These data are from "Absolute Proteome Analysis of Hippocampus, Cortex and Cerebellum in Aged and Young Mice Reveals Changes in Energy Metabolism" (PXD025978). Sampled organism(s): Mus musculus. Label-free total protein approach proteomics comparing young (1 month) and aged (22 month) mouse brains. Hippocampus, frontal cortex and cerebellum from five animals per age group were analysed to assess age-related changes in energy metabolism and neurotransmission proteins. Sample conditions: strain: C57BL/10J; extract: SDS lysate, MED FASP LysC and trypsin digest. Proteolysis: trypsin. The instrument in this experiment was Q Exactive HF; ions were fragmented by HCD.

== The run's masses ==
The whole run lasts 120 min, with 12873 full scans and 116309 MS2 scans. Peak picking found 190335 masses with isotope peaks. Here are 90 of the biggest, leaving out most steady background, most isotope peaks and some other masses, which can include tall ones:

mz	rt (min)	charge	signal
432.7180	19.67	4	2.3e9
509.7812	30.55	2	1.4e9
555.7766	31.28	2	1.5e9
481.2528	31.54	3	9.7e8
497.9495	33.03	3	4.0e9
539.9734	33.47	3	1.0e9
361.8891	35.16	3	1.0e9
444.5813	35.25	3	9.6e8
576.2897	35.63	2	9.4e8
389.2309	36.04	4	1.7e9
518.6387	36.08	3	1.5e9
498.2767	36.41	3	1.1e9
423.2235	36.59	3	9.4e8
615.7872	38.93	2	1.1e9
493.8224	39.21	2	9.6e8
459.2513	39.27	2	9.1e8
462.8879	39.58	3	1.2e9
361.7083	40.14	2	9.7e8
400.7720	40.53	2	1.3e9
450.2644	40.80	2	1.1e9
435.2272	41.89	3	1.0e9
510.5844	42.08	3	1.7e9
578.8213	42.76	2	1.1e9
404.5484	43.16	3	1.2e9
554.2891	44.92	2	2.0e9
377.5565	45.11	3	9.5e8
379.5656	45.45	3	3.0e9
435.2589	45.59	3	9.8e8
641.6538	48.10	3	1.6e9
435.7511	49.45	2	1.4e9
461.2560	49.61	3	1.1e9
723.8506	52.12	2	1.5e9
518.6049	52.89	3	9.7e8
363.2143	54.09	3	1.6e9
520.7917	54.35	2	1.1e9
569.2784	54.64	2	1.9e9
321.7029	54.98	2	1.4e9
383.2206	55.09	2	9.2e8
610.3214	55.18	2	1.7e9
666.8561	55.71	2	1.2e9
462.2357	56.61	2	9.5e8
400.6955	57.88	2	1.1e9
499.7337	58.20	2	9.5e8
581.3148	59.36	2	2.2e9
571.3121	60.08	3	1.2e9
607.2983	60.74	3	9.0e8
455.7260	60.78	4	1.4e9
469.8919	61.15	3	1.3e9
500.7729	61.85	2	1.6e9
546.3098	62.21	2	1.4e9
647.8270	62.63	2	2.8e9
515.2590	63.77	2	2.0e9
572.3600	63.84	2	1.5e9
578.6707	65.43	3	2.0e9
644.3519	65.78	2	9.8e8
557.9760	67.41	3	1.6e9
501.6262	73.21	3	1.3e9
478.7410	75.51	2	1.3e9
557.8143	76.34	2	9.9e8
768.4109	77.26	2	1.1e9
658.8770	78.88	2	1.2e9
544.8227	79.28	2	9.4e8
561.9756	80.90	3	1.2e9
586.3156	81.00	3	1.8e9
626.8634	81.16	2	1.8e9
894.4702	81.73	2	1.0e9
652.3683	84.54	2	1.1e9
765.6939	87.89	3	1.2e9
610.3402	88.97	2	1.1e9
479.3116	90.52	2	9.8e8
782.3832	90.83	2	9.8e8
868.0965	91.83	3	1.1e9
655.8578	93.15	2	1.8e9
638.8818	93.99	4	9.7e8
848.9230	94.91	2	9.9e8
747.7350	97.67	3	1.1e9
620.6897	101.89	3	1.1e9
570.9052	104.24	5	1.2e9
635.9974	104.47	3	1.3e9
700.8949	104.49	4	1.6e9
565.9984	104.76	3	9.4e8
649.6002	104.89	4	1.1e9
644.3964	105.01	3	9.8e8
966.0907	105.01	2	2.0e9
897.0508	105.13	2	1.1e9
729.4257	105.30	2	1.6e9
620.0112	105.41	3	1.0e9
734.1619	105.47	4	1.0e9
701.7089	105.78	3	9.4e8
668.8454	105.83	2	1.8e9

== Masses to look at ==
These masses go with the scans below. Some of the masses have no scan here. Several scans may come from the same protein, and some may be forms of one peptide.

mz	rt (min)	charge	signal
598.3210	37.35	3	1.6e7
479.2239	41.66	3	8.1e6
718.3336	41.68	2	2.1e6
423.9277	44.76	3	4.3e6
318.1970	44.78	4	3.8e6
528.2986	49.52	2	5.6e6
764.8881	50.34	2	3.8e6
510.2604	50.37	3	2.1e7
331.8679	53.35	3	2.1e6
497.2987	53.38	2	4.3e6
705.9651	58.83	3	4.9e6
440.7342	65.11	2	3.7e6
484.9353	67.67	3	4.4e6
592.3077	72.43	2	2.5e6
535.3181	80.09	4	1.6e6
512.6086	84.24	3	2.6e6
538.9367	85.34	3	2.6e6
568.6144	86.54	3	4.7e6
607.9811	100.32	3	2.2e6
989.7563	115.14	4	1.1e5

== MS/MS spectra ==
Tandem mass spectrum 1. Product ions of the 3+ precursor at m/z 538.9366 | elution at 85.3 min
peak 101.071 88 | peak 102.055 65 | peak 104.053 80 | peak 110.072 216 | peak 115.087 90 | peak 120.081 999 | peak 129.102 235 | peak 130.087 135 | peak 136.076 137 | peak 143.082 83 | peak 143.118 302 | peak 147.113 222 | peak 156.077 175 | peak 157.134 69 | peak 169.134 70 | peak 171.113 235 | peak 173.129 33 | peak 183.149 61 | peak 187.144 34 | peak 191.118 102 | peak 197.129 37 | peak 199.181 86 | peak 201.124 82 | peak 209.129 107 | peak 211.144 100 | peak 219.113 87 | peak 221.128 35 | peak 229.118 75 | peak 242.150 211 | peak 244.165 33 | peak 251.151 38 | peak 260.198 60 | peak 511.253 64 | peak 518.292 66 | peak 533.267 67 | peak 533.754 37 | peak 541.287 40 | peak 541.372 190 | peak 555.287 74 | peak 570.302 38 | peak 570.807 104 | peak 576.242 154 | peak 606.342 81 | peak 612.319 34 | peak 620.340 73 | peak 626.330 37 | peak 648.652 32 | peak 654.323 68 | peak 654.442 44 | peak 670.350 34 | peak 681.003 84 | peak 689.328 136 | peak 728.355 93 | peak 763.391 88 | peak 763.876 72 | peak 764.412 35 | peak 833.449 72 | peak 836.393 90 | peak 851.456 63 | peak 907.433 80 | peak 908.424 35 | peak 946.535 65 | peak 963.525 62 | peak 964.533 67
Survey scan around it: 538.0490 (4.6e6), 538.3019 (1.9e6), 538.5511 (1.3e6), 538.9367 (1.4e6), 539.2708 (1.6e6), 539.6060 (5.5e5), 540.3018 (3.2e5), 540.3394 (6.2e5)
Marked peaks: no assignments
Possible identities: no confident match

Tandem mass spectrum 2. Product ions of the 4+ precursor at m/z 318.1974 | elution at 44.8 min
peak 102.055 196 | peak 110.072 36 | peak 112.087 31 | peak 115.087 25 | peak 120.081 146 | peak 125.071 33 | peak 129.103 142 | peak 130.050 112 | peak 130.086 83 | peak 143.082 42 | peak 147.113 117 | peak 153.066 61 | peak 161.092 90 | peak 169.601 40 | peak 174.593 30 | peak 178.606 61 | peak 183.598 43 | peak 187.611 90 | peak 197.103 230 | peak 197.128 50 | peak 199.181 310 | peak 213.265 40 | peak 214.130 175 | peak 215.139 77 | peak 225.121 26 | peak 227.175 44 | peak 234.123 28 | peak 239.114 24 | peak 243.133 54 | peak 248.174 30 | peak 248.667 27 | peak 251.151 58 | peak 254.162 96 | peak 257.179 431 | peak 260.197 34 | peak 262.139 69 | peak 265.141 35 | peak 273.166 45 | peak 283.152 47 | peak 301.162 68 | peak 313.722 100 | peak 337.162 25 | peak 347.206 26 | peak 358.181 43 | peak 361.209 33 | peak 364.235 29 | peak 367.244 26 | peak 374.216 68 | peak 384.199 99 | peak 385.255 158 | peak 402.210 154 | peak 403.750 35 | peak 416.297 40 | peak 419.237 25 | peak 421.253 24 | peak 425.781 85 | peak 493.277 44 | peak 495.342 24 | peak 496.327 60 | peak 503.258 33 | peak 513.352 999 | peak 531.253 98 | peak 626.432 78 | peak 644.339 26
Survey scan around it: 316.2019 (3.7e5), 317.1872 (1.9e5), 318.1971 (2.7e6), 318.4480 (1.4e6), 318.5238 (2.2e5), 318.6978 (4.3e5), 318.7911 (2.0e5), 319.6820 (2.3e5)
Marked peaks:
* 513.352 = y4
* 257.179 = y4 2+
* 199.181 = internal-LI-CO
* 197.103 = b2-NH3
* 102.055 = imm(E)
* 214.130 = b2
* 402.210 = b4
* 129.103 = y1-H2O
* 147.113 = y1
* 313.722 = y5 2+
* 384.199 = b4-H2O
* 531.253 = b5
* 254.162 = internal-PR
* 425.781 = y7-H2O 2+
* 130.086 = y1-NH3
* 626.432 = y5
* 215.139 = internal-EL-CO
* 301.162 = b3
* 374.216 = a4
* 496.327 = y4-NH3
* 243.133 = internal-EL
* 283.152 = b3-H2O
* 273.166 = a3
* 227.175 = internal-LI
* 416.297 = y3
* 260.197 = y2
* 503.258 = a5
* 112.087 = imm(R-NH3)
* 248.667 = y4-NH3 2+
* 367.244 = internal-IPR
* 644.339 = b6
* 495.342 = y4-H2O
Possible identities:
1. GRSTELIPRLK: 99%

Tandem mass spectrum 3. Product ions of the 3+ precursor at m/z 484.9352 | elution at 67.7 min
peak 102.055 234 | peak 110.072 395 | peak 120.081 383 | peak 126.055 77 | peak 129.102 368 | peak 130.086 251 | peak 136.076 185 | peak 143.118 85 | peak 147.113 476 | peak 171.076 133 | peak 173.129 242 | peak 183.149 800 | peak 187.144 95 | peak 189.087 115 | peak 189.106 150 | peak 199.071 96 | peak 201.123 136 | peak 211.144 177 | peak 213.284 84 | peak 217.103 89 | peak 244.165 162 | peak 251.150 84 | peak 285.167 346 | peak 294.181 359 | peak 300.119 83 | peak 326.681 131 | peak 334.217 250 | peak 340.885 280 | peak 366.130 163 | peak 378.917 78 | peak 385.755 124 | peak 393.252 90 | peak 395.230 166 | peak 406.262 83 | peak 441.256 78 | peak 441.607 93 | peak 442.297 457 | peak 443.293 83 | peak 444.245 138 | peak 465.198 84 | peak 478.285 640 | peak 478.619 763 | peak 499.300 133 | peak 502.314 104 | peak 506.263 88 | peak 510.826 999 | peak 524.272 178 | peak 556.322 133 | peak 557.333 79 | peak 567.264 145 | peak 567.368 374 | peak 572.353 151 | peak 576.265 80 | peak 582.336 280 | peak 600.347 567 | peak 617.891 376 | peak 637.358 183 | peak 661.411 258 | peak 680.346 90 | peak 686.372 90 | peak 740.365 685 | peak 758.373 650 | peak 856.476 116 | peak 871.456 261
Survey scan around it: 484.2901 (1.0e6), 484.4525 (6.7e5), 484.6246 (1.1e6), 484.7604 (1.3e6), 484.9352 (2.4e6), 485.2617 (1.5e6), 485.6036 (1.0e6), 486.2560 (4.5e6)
Marked peaks:
* 740.365 = y6
* 600.347 = b6
* 147.113 = y1
* 120.081 = imm(F)
* 129.102 = y1-H2O
* 294.181 = y2
* 582.336 = b6-H2O
* 130.086 = y1-NH3
* 102.055 = imm(E)
* 637.358 = y5
* 524.272 = y4
* 395.230 = y3
* 572.353 = a6
* 499.300 = b5
* 506.263 = y9 2+
Possible identities:
1. LRTAGTICLETFK: 99%

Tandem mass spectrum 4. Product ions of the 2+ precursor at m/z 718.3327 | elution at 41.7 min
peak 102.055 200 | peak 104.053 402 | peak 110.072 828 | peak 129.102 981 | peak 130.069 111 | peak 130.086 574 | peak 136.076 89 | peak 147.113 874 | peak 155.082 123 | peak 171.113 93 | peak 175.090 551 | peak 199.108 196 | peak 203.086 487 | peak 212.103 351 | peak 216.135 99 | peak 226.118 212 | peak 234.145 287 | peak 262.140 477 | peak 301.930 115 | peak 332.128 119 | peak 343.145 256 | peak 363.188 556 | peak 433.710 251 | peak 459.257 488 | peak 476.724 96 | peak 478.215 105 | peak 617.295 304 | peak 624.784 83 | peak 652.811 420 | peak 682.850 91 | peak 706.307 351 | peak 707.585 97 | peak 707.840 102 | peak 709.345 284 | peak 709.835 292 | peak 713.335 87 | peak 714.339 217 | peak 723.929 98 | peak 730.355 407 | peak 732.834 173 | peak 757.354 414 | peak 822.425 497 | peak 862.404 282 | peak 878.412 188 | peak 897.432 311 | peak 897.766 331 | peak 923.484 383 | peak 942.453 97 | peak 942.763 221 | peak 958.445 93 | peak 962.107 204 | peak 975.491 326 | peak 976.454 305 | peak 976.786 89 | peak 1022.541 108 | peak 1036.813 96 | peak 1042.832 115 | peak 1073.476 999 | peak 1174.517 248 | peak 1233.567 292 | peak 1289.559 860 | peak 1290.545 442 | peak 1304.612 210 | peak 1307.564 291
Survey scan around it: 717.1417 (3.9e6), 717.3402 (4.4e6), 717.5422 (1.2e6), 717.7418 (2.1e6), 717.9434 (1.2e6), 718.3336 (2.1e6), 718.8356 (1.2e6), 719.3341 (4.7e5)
Marked peaks:
* 1073.476 = b9
* 129.102 = y1-H2O
* 147.113 = y1
* 1289.559 = b11
* 130.086 = y1-NH3
* 363.188 = y3
* 175.090 = a2
* 203.086 = b2
* 262.140 = y2
* 652.811 = y11 2+
* 730.355 = b6
* 104.053 = imm(M)
* 706.307 = y6
* 975.491 = y8
* 617.295 = y10 2+
* 1233.567 = y10
* 862.404 = y7
* 1174.517 = b10
* 1304.612 = y11
* 102.055 = imm(E)
* 332.128 = b3
* 478.215 = y4
* 958.445 = b8
* 713.335 = b6-NH3
Possible identities:
1. MAEELRPMDTDK: 99%

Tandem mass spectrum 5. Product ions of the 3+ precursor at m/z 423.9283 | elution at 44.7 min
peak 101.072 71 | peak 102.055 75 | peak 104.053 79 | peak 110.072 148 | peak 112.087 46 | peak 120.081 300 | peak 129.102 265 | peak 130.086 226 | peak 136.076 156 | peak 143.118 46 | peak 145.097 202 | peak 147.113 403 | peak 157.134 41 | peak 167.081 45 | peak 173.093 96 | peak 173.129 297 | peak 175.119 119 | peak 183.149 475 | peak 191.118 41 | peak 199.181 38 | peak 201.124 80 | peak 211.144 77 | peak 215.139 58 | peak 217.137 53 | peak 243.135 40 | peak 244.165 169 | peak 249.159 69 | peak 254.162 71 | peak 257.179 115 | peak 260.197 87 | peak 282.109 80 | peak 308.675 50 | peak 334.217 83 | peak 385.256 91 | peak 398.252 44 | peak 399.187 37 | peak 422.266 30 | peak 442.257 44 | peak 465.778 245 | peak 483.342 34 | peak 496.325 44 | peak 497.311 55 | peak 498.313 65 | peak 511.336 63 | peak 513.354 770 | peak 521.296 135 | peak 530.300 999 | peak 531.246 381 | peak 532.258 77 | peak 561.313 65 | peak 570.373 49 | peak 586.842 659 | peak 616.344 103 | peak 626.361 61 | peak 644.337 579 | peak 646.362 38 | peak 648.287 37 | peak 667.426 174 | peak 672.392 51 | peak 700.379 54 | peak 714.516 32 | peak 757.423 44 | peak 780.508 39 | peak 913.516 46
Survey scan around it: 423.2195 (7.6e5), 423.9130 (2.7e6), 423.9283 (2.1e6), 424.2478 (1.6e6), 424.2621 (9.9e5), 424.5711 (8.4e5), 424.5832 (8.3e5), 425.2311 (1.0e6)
The same neutral mass as scan 2, at another charge and at about the same time. Shared peaks include that scan's b5, b6, y1, y2, y4 and y4 2+.
Marked peaks:
* 513.354 = y4
* 644.337 = b6
* 147.113 = y1
* 531.246 = b5
* 129.102 = y1-H2O
* 130.086 = y1-NH3
* 257.179 = y4 2+
* 616.344 = a6
* 260.197 = y2
* 102.055 = imm(E)
* 112.087 = imm(R-NH3)
* 757.423 = b7
* 496.325 = y4-NH3
Possible identities:
1. GRSTELIPRLK: 99%

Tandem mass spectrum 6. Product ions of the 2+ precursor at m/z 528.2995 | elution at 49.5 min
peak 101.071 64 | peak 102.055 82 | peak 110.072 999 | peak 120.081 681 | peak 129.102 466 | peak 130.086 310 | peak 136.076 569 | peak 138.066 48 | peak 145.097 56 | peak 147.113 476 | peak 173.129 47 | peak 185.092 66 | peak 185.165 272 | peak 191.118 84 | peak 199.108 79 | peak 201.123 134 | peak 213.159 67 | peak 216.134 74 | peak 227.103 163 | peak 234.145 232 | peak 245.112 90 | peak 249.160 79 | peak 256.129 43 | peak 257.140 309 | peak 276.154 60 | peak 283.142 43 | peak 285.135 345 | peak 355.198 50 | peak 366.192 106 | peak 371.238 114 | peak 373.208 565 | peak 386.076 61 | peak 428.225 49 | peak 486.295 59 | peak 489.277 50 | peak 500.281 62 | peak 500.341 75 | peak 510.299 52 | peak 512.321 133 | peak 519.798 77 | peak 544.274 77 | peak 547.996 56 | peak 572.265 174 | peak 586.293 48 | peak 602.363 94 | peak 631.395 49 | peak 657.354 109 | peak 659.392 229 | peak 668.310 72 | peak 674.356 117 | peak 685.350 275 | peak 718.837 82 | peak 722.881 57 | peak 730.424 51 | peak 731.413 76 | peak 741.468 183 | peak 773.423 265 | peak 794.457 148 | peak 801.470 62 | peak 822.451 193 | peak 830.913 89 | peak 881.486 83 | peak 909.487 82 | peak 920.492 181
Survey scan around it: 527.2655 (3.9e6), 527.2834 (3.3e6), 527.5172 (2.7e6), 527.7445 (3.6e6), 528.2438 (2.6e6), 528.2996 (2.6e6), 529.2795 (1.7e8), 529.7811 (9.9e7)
Marked peaks:
* 120.081 = imm(F)
* 136.076 = imm(Y)
* 147.113 = y1
* 129.102 = y1-H2O
* 130.086 = y1-NH3
* 234.145 = y2
* 659.392 = b5
* 822.451 = b6
* 794.457 = a6
* 512.321 = b4
* 881.486 = y7-H2O
* 909.487 = b7
* 102.055 = imm(E)
* 544.274 = y4
* 216.134 = y2-H2O
* 631.395 = a5
Possible identities:
1. RILEFYSK: 95%

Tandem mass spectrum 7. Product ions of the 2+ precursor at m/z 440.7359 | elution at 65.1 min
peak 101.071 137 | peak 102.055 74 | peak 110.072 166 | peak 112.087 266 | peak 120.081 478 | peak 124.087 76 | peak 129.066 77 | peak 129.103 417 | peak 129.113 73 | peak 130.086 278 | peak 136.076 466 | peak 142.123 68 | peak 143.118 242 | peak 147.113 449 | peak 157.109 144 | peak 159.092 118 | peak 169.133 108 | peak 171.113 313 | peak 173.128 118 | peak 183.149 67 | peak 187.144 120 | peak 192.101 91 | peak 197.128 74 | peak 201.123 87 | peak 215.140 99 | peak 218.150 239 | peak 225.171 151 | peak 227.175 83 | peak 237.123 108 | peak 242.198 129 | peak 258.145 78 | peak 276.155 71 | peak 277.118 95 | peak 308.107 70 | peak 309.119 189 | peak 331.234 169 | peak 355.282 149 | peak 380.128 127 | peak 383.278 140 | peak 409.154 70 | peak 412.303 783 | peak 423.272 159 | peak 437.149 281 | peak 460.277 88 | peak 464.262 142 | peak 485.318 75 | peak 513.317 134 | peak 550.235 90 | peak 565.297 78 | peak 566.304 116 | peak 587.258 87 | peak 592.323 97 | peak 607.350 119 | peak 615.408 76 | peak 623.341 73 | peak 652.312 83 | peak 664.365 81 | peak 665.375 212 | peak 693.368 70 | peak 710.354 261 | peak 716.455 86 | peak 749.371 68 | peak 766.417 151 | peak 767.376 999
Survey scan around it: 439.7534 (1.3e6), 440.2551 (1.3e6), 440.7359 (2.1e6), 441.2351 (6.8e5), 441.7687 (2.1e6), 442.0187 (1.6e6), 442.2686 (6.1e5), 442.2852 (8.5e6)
Marked peaks:
* 767.376 = y7
* 120.081 = imm(F)
* 147.113 = y1
* 129.103 = y1-H2O
* 171.113 = b2
* 437.149 = internal-GCFE
* 130.086 = y1-NH3
* 710.354 = y6
* 143.118 = a2
* 218.150 = y2
* 331.234 = y3
* 380.128 = internal-CFE
* 607.350 = y5
* 550.235 = b5
* 460.277 = y4
* 201.123 = y2-NH3
* 102.055 = imm(E)
* 308.107 = internal-GCF
* 749.371 = y7-H2O
Possible identities:
1. LGCFEIAK: 99%

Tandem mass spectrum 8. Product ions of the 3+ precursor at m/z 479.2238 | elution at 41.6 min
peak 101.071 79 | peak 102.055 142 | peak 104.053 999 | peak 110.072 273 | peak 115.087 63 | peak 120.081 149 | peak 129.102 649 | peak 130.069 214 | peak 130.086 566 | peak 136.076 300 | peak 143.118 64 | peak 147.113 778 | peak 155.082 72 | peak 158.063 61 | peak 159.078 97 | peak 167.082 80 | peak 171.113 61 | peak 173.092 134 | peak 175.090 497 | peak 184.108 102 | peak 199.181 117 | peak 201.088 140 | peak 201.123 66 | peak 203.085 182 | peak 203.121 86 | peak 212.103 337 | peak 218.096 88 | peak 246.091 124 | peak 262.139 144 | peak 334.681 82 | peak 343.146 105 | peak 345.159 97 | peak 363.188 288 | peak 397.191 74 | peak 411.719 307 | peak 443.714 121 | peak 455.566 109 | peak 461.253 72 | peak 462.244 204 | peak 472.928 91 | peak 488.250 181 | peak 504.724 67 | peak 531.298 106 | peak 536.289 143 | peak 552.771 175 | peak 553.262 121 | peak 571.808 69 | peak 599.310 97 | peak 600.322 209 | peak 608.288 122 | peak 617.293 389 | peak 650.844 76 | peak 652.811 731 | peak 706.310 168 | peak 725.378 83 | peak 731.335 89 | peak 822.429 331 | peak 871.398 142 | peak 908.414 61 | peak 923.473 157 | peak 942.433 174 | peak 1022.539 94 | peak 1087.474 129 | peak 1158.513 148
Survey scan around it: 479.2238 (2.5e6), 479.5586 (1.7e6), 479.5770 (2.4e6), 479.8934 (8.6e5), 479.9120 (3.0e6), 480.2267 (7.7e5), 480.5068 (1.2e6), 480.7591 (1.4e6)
Same neutral mass as scan 4, at another charge and at about the same time. Recurring here: that scan's b2, y1, y2, y3, y6, y10 2+ and y11 2+.
Marked peaks:
* 104.053 = imm(M)
* 147.113 = y1
* 652.811 = y11 2+
* 129.102 = y1-H2O
* 130.086 = y1-NH3
* 175.090 = a2
* 617.293 = y10 2+
* 363.188 = y3
* 203.085 = b2
* 488.250 = y8 2+
* 552.771 = y9 2+
* 706.310 = y6
* 262.139 = y2
* 102.055 = imm(E)
* 201.088 = internal-AE
* 173.092 = y3-H2O 2+
* 608.288 = y10-H2O 2+
Possible identities:
1. MAEELRPMDTDK: 99%

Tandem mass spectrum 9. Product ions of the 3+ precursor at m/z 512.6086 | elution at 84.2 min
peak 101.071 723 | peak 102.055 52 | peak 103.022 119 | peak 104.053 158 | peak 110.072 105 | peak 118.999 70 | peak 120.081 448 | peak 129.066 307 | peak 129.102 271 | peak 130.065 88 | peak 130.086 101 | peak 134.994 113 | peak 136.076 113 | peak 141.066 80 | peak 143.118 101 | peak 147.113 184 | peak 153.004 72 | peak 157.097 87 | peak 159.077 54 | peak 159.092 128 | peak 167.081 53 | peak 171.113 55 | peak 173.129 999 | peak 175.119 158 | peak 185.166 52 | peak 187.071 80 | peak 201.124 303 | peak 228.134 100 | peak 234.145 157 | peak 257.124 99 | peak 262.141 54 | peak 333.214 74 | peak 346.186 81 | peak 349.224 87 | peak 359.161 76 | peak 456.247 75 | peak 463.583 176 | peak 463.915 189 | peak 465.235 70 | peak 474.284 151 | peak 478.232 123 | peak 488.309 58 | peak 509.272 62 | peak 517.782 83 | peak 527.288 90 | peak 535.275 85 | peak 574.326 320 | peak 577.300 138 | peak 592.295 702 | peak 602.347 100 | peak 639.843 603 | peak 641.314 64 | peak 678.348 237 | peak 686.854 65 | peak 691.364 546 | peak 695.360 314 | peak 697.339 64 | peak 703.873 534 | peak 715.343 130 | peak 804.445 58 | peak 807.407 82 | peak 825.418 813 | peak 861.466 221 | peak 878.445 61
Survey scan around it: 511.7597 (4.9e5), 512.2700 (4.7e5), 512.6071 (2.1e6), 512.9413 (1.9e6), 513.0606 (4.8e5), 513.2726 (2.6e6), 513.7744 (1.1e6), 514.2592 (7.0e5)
Marked peaks:
* 101.071 = a2
* 639.843 = y9 2+
* 703.873 = y10 2+
* 120.081 = imm(F)
* 574.326 = y8 2+
* 695.360 = y10-NH3 2+
* 129.066 = b2
* 104.053 = imm(M)
* 175.119 = y1
* 474.284 = y3
* 159.092 = imm(W)
* 602.347 = y4
* 257.124 = b3
* 517.782 = y7 2+
* 509.272 = y7-NH3 2+
* 878.445 = y6
* 102.055 = imm(E)
Possible identities:
1. GAQMLREFQWLR isolated at M+1: 90%

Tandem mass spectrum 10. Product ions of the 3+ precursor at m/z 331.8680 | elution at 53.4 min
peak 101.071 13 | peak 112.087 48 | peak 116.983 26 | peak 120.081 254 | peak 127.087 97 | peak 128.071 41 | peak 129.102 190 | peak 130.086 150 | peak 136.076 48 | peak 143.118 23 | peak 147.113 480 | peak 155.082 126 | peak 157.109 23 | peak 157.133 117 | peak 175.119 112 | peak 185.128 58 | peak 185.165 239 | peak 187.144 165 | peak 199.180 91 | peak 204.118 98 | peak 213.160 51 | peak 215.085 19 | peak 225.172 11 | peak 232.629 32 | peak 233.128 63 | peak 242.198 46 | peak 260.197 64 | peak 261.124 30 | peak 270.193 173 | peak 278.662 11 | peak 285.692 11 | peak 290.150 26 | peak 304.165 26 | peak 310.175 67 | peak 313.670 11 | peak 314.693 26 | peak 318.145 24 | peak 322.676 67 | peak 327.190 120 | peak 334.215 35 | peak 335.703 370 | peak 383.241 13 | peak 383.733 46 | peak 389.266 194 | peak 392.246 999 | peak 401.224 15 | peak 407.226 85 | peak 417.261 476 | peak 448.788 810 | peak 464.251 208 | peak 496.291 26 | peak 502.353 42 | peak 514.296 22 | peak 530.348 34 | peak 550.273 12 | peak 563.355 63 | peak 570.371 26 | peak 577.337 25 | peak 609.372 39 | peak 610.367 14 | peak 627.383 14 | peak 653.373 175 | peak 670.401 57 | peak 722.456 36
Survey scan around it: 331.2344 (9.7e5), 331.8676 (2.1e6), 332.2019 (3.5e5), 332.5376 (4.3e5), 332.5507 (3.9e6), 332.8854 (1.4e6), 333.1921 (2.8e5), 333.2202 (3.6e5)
Marked peaks:
* 147.113 = y1
* 417.261 = b3
* 120.081 = imm(F)
* 464.251 = y4
* 389.266 = a3
* 129.102 = y1-H2O
* 270.193 = b2
* 130.086 = y1-NH3
* 204.118 = y3 2+
* 127.087 = b2-NH3 2+
* 407.226 = y3
* 310.175 = y2
* 136.076 = imm(Y)
* 112.087 = imm(R-NH3)
* 242.198 = a2
* 502.353 = a4
* 530.348 = b4
* 232.629 = y4 2+
* 577.337 = y5
* 318.145 = internal-GPY
Possible identities:
1. RLFLGPYK: 99%

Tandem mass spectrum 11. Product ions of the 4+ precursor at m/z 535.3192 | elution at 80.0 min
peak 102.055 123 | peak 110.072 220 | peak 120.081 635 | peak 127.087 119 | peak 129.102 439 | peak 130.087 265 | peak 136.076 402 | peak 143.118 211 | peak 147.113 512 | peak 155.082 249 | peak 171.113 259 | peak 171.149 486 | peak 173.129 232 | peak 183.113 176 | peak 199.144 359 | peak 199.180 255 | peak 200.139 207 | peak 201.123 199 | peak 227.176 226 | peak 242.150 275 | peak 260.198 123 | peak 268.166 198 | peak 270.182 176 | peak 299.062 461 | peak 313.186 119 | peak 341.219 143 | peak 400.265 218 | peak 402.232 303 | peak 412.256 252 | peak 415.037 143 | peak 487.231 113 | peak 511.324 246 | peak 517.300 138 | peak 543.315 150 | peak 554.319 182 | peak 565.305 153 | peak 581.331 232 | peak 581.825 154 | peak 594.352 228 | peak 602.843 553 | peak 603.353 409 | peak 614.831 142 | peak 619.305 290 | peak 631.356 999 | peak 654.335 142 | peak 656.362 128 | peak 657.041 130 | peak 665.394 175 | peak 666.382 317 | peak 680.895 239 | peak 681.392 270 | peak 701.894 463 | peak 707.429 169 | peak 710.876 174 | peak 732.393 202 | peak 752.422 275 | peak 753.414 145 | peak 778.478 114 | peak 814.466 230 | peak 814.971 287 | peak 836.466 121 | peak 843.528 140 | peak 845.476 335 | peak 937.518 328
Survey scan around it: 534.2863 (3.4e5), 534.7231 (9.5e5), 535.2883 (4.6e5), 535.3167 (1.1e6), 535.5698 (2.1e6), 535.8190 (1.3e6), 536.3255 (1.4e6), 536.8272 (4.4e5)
Marked peaks:
* 631.356 = y12 2+
* 602.843 = y11 2+
* 147.113 = y1
* 171.149 = a2
* 129.102 = y1-H2O
* 199.144 = b2
* 937.518 = y8
* 402.232 = y11 3+
* 814.971 = y16 2+ 13C
* 242.150 = internal-AVA
* 681.392 = y13 2+ 13C
* 130.087 = y1-NH3
* 511.324 = b6
* 680.895 = y13 2+
* 814.466 = y16 2+
* 594.352 = y5
* 110.072 = imm(H)
* 400.265 = y3
* 268.166 = internal-PGL
* 554.319 = y10 2+
* 270.182 = b3
* 665.394 = b8
* 707.429 = y6
* 543.315 = y16 3+
* 341.219 = internal-VAVA
* 517.300 = y9-NH3 2+
* 102.055 = imm(E)
* 836.466 = y7
* 313.186 = internal-AVAA
* 778.478 = b9
Possible identities:
1. VVAVAAPGLVGPGLTELGHPRK: 99%

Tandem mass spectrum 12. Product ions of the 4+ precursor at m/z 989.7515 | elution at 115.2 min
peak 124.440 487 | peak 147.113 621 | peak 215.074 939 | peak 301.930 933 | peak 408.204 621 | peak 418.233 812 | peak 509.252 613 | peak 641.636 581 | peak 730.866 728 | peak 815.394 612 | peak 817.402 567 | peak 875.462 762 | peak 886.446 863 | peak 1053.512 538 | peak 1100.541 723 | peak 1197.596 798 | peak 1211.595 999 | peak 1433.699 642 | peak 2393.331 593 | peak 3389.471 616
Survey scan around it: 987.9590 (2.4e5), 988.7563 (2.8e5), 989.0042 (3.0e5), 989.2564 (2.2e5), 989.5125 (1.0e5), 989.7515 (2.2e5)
Marked peaks: no assignments
Possible identities: no reliable match

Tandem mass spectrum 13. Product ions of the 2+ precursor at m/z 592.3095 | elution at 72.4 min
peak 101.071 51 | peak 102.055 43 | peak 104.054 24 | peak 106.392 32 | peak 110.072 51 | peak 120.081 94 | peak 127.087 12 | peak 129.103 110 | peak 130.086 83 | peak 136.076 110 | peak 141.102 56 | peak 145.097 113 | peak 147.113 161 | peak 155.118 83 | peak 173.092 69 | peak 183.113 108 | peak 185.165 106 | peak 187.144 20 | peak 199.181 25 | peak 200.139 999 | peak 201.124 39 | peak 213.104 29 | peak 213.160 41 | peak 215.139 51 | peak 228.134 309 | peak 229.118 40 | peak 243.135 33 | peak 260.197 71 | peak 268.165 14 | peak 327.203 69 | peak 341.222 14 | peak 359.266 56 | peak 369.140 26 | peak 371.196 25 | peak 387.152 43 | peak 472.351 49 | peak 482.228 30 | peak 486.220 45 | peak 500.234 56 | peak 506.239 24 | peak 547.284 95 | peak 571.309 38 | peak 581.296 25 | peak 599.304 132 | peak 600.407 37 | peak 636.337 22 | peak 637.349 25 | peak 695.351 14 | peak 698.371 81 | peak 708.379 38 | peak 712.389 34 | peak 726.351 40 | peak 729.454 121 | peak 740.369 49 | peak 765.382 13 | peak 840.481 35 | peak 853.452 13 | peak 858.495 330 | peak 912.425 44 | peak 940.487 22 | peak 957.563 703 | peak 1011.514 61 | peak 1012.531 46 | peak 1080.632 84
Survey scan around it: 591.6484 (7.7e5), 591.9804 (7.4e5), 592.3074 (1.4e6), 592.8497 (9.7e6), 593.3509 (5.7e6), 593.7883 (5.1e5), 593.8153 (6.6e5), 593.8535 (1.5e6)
Against scan 3, this peptide measures about 269.18 Da lighter. The peaks in common include that scan's y1, y5 and y6.
Marked peaks:
* 147.113 = y1
* 145.097 = a2
* 129.103 = y1-H2O
* 120.081 = imm(F)
* 130.086 = y1-NH3
* 173.092 = b2
* 1011.514 = y9
* 740.369 = y6
* 102.055 = imm(E)
* 637.349 = y5
* 853.452 = y7
Possible identities:
1. TAGTICLETFK: 90%
Likely co-fragmented peptide: NIVEEQLVLK, 2+, precursor 592.85. Ions: b2 228.134, y2 260.197, b3 327.203, y3 359.266, y4 472.351, y5 600.407, y6 729.454, y7 858.495, y8 957.563

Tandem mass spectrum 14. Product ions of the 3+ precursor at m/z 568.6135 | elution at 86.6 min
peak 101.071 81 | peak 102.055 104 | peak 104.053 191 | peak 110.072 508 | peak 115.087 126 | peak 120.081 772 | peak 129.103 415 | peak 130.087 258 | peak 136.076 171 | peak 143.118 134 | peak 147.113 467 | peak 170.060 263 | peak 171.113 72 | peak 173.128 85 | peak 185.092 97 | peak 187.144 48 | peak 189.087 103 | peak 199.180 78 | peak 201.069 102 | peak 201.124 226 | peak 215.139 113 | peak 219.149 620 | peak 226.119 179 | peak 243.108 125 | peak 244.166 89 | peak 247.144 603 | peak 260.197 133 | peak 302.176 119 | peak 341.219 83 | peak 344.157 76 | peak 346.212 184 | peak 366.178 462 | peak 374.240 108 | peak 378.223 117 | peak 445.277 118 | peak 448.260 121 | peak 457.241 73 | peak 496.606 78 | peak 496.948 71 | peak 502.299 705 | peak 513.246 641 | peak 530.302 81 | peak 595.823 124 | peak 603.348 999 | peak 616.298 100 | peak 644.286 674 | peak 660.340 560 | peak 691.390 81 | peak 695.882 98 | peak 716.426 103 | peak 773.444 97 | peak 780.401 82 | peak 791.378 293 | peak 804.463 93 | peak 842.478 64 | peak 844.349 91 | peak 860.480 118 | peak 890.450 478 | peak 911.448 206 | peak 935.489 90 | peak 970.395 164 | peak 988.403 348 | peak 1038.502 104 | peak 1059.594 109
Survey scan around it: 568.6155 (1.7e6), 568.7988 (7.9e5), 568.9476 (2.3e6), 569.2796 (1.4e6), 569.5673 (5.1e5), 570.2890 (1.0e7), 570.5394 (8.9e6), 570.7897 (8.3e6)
Marked peaks:
* 603.348 = y6
* 120.081 = imm(F)
* 502.299 = y5
* 644.286 = b5
* 513.246 = b4
* 110.072 = imm(H)
* 147.113 = y1
* 366.178 = b3
* 129.103 = y1-H2O
* 988.403 = b9
* 130.087 = y1-NH3
* 201.124 = a2
* 104.053 = imm(M)
* 970.395 = b9-H2O
* 143.118 = internal-GL-CO
* 260.197 = y2
* 243.108 = internal-GAN
* 302.176 = y6 2+
* 860.480 = y9
* 445.277 = y4
* 378.223 = y8-H2O 2+
* 215.139 = internal-LT
* 374.240 = y3
* 716.426 = y7
* 201.069 = internal-PC
* 773.444 = y8
* 844.349 = b7
* 344.157 = internal-TGAN
* 171.113 = internal-GL
* 842.478 = y9-H2O
* 187.144 = internal-LT-CO
Possible identities:
1. DIHFMPCSGLTGANLK: 65%
2. DIHFMPCSGLTGANIK: 35%

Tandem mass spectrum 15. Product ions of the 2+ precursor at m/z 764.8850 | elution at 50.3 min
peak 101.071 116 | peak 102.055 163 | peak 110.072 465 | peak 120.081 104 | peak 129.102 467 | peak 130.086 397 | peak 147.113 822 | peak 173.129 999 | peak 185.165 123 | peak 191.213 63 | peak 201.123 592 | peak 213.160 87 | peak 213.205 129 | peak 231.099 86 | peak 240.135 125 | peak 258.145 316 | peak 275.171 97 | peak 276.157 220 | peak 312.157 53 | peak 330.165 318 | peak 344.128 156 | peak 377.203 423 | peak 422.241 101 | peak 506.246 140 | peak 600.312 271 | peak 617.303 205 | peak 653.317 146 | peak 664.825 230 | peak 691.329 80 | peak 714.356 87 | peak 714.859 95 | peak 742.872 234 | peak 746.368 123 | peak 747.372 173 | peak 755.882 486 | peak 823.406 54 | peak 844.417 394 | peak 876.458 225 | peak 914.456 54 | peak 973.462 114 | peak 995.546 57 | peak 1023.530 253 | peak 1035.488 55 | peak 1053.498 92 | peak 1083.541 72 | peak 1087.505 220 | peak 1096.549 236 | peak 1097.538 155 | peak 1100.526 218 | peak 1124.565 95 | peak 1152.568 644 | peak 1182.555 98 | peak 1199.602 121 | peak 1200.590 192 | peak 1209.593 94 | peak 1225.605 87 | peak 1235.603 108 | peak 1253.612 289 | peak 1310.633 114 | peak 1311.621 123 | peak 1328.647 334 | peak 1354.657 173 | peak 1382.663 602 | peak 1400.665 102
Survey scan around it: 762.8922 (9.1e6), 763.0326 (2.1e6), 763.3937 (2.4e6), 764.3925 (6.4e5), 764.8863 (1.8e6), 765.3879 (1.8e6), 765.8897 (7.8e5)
Marked peaks:
* 173.129 = a2
* 147.113 = y1
* 1152.568 = b10
* 1382.663 = b12
* 201.123 = b2
* 755.882 = p-H2O 2+
* 129.102 = y1-H2O
* 377.203 = y3
* 130.086 = y1-NH3
* 1328.647 = y11
* 330.165 = b3
* 258.145 = y2-H2O
* 1253.612 = b11
* 600.312 = y10 2+
* 1023.530 = b9
* 664.825 = y11 2+
* 876.458 = b8
* 276.157 = y2
* 1100.526 = y9
* 1354.657 = a12
* 102.055 = imm(E)
* 653.317 = y5
* 506.246 = y4
* 1311.621 = y11-NH3
* 1199.602 = y10
* 1310.633 = y11-H2O
* 1235.603 = b11-H2O
* 120.081 = imm(F)
* 714.859 = y12 2+ 13C
* 714.356 = y12 2+
* 231.099 = internal-ET
* 312.157 = b3-H2O
Possible identities:
1. TVEVGRAYFETEK: 99%

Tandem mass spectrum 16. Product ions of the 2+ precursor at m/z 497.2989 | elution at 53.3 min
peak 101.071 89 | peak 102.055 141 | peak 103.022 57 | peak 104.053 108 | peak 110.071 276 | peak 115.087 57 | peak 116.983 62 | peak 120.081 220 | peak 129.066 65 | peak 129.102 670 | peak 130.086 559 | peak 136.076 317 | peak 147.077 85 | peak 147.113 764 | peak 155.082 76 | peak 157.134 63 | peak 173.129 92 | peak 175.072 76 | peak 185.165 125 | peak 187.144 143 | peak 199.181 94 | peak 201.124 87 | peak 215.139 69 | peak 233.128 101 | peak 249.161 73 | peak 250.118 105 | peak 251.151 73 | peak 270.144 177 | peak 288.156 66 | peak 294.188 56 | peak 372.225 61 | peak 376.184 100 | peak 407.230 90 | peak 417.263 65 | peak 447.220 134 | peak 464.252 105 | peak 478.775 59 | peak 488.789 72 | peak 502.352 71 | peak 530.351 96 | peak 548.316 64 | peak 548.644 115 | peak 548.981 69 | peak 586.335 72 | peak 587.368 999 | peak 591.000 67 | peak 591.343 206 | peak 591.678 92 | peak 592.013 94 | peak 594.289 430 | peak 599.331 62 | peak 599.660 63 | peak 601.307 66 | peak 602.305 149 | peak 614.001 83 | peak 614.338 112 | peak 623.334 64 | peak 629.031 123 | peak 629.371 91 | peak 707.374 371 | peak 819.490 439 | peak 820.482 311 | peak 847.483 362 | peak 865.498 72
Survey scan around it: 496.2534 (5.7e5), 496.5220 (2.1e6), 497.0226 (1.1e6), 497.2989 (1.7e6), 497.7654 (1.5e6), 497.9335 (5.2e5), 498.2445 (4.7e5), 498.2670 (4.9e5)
The same neutral mass as scan 10, at another charge and at about the same time. Shared peaks include that scan's b3, b4, y1, y3 and y4.
Marked peaks:
* 587.368 = b5
* 147.113 = y1
* 129.102 = y1-H2O
* 130.086 = y1-NH3
* 819.490 = a7
* 707.374 = y6-NH3
* 847.483 = b7
* 136.076 = imm(Y)
* 120.081 = imm(F)
* 447.220 = y4-NH3
* 464.252 = y4
* 530.351 = b4
* 407.230 = y3
* 155.082 = internal-GP
* 488.789 = p-NH3 2+
* 502.352 = a4
* 417.263 = b3
* 294.188 = b5 2+
Possible identities:
1. RLFLGPYK: 95%

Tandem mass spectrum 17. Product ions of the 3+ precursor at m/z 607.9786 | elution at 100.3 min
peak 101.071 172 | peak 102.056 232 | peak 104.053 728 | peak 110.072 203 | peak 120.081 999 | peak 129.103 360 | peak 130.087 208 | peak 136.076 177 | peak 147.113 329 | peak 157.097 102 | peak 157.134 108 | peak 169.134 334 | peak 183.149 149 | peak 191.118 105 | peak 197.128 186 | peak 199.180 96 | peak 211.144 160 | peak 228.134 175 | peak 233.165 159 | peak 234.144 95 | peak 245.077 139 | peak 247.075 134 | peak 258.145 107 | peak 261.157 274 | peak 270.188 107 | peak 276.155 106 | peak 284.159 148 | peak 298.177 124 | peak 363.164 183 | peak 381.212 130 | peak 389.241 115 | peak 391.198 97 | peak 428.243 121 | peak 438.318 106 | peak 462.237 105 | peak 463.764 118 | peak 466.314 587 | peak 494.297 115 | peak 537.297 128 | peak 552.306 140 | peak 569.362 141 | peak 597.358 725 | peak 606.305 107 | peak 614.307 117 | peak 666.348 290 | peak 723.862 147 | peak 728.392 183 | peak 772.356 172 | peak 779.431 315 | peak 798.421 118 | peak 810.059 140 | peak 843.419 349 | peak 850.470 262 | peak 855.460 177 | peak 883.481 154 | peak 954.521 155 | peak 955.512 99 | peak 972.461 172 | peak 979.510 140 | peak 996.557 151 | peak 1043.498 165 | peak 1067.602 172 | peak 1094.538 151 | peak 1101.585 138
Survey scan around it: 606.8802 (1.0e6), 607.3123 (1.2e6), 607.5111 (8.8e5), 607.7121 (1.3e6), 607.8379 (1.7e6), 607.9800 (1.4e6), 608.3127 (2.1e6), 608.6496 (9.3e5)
Marked peaks:
* 104.053 = imm(M)
* 597.358 = b5
* 466.314 = b4
* 129.103 = y1-H2O
* 843.419 = b7
* 169.134 = internal-PV-CO
* 147.113 = y1
* 779.431 = y6
* 666.348 = y5
* 850.470 = y7
* 102.056 = imm(E)
* 130.087 = y1-NH3
* 197.128 = internal-PV
* 728.392 = b6
* 136.076 = imm(Y)
* 228.134 = internal-LN
* 972.461 = b8
* 1043.498 = b9
* 211.144 = internal-LP
* 1094.538 = y9
* 183.149 = internal-LP-CO
* 569.362 = a5
* 979.510 = y8
* 552.306 = y4
* 245.077 = internal-DE
* 247.075 = internal-MD
* 381.212 = y6-H2O 2+
* 389.241 = y3
* 258.145 = y2-H2O
* 270.188 = b2
* 438.318 = a4
* 276.155 = y2
* 462.237 = internal-ALNY
* 391.198 = internal-LNY
Possible identities:
1. RLPVMMDEALNYLEK: 99%

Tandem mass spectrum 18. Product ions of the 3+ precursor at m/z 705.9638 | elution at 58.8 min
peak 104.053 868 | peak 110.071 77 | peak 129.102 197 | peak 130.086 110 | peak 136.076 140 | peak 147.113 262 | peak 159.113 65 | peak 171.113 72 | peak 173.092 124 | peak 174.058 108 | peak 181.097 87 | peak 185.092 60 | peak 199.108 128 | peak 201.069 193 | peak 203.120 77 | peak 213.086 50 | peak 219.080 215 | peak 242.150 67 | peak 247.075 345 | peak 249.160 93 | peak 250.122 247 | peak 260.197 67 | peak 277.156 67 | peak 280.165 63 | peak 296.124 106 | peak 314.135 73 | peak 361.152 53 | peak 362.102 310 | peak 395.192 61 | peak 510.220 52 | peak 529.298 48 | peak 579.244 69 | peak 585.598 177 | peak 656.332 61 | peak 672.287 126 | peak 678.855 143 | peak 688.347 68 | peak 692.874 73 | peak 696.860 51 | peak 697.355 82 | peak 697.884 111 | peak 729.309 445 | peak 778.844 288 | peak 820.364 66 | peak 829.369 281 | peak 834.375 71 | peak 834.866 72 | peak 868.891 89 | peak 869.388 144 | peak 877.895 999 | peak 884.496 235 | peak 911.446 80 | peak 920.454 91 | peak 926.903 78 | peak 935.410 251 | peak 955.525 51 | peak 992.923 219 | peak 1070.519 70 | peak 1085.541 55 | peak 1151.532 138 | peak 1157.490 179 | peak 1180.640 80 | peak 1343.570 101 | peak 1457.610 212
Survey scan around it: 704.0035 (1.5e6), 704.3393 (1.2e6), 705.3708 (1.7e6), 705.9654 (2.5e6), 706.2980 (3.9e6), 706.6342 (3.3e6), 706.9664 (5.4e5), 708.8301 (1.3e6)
Marked peaks:
* 877.895 = y14 2+
* 104.053 = imm(M)
* 729.309 = y11 2+
* 247.075 = b2
* 362.102 = b3
* 778.844 = y12 2+
* 829.369 = y13 2+
* 147.113 = y1
* 935.410 = y15 2+
* 250.122 = y2
* 992.923 = y16 2+
* 219.080 = a2
* 1457.610 = y11
* 129.102 = y1-H2O
* 1157.490 = y9
* 585.598 = y14 3+
* 869.388 = y14-NH3 2+
* 136.076 = imm(Y)
* 199.108 = internal-PT
* 672.287 = y10 2+
* 130.086 = y1-NH3
* 296.124 = internal-DPT-H2O
* 1343.570 = y10
* 868.891 = y14-H2O 2+
* 181.097 = internal-PT-H2O
* 926.903 = y15-NH3 2+
* 314.135 = internal-DPT
* 171.113 = internal-PT-CO
* 579.244 = y9 2+
* 820.364 = y13-H2O 2+
* 185.092 = internal-DP-CO
* 361.152 = y3-H2O
* 213.086 = internal-DP
Possible identities:
1. MDDPTVNWSNERYEECK: 99%

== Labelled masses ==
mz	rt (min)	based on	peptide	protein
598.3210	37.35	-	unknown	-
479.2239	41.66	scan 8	MAEELRPMDTDK	Oga
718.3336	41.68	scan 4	MAEELRPMDTDK	Oga
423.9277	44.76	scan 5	GRSTELIPRLK	Oga
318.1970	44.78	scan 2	GRSTELIPRLK	Oga
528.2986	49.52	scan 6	RILEFYSK	Oga
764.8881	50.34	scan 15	TVEVGRAYFETEK	Gspt1 (or a close relative)
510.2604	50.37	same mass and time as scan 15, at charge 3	TVEVGRAYFETEK	Gspt1 (or a close relative)
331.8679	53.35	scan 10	RLFLGPYK	Oga
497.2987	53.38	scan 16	RLFLGPYK	Oga
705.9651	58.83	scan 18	MDDPTVNWSNERYEECK	Gspt1
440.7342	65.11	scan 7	LGCFEIAK	Oga
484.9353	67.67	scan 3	LRTAGTICLETFK	Gspt1 (or a close relative)
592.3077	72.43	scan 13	TAGTICLETFK	Gspt1 (or a close relative)
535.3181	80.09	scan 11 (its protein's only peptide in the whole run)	VVAVAAPGLVGPGLTELGHPRK	Ahdc1 (rests on one peptide)
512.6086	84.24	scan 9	GAQMLREFQWLR isolated at M+1	Oga
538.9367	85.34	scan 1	unknown	-
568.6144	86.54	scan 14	DIHFMPCSGLTGANLK (I or L uncertain)	Gspt1 (or a close relative)
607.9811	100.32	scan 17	RLPVMMDEALNYLEK	Alg5
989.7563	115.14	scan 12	unknown	-

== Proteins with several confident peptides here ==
- Scans 2, 4, 5, 6, 7, 8, 9, 10 and 16: 6 peptides of Protein O-GlcNAcase (Oga, Q9EQQ9). These scans cover residues 290-308, 492-503, 575-586 and 886-901 of its 916 residues.
- Scans 3, 13, 14, 15 and 18: 5 peptides of Eukaryotic peptide chain release factor GTP-binding subunit ERF3A (Gspt1, Q8R050). These scans cover residues 276-288, 359-375, 392-407 and 594-606 of its 636 residues. 4 of the peptides could also come from a close relative.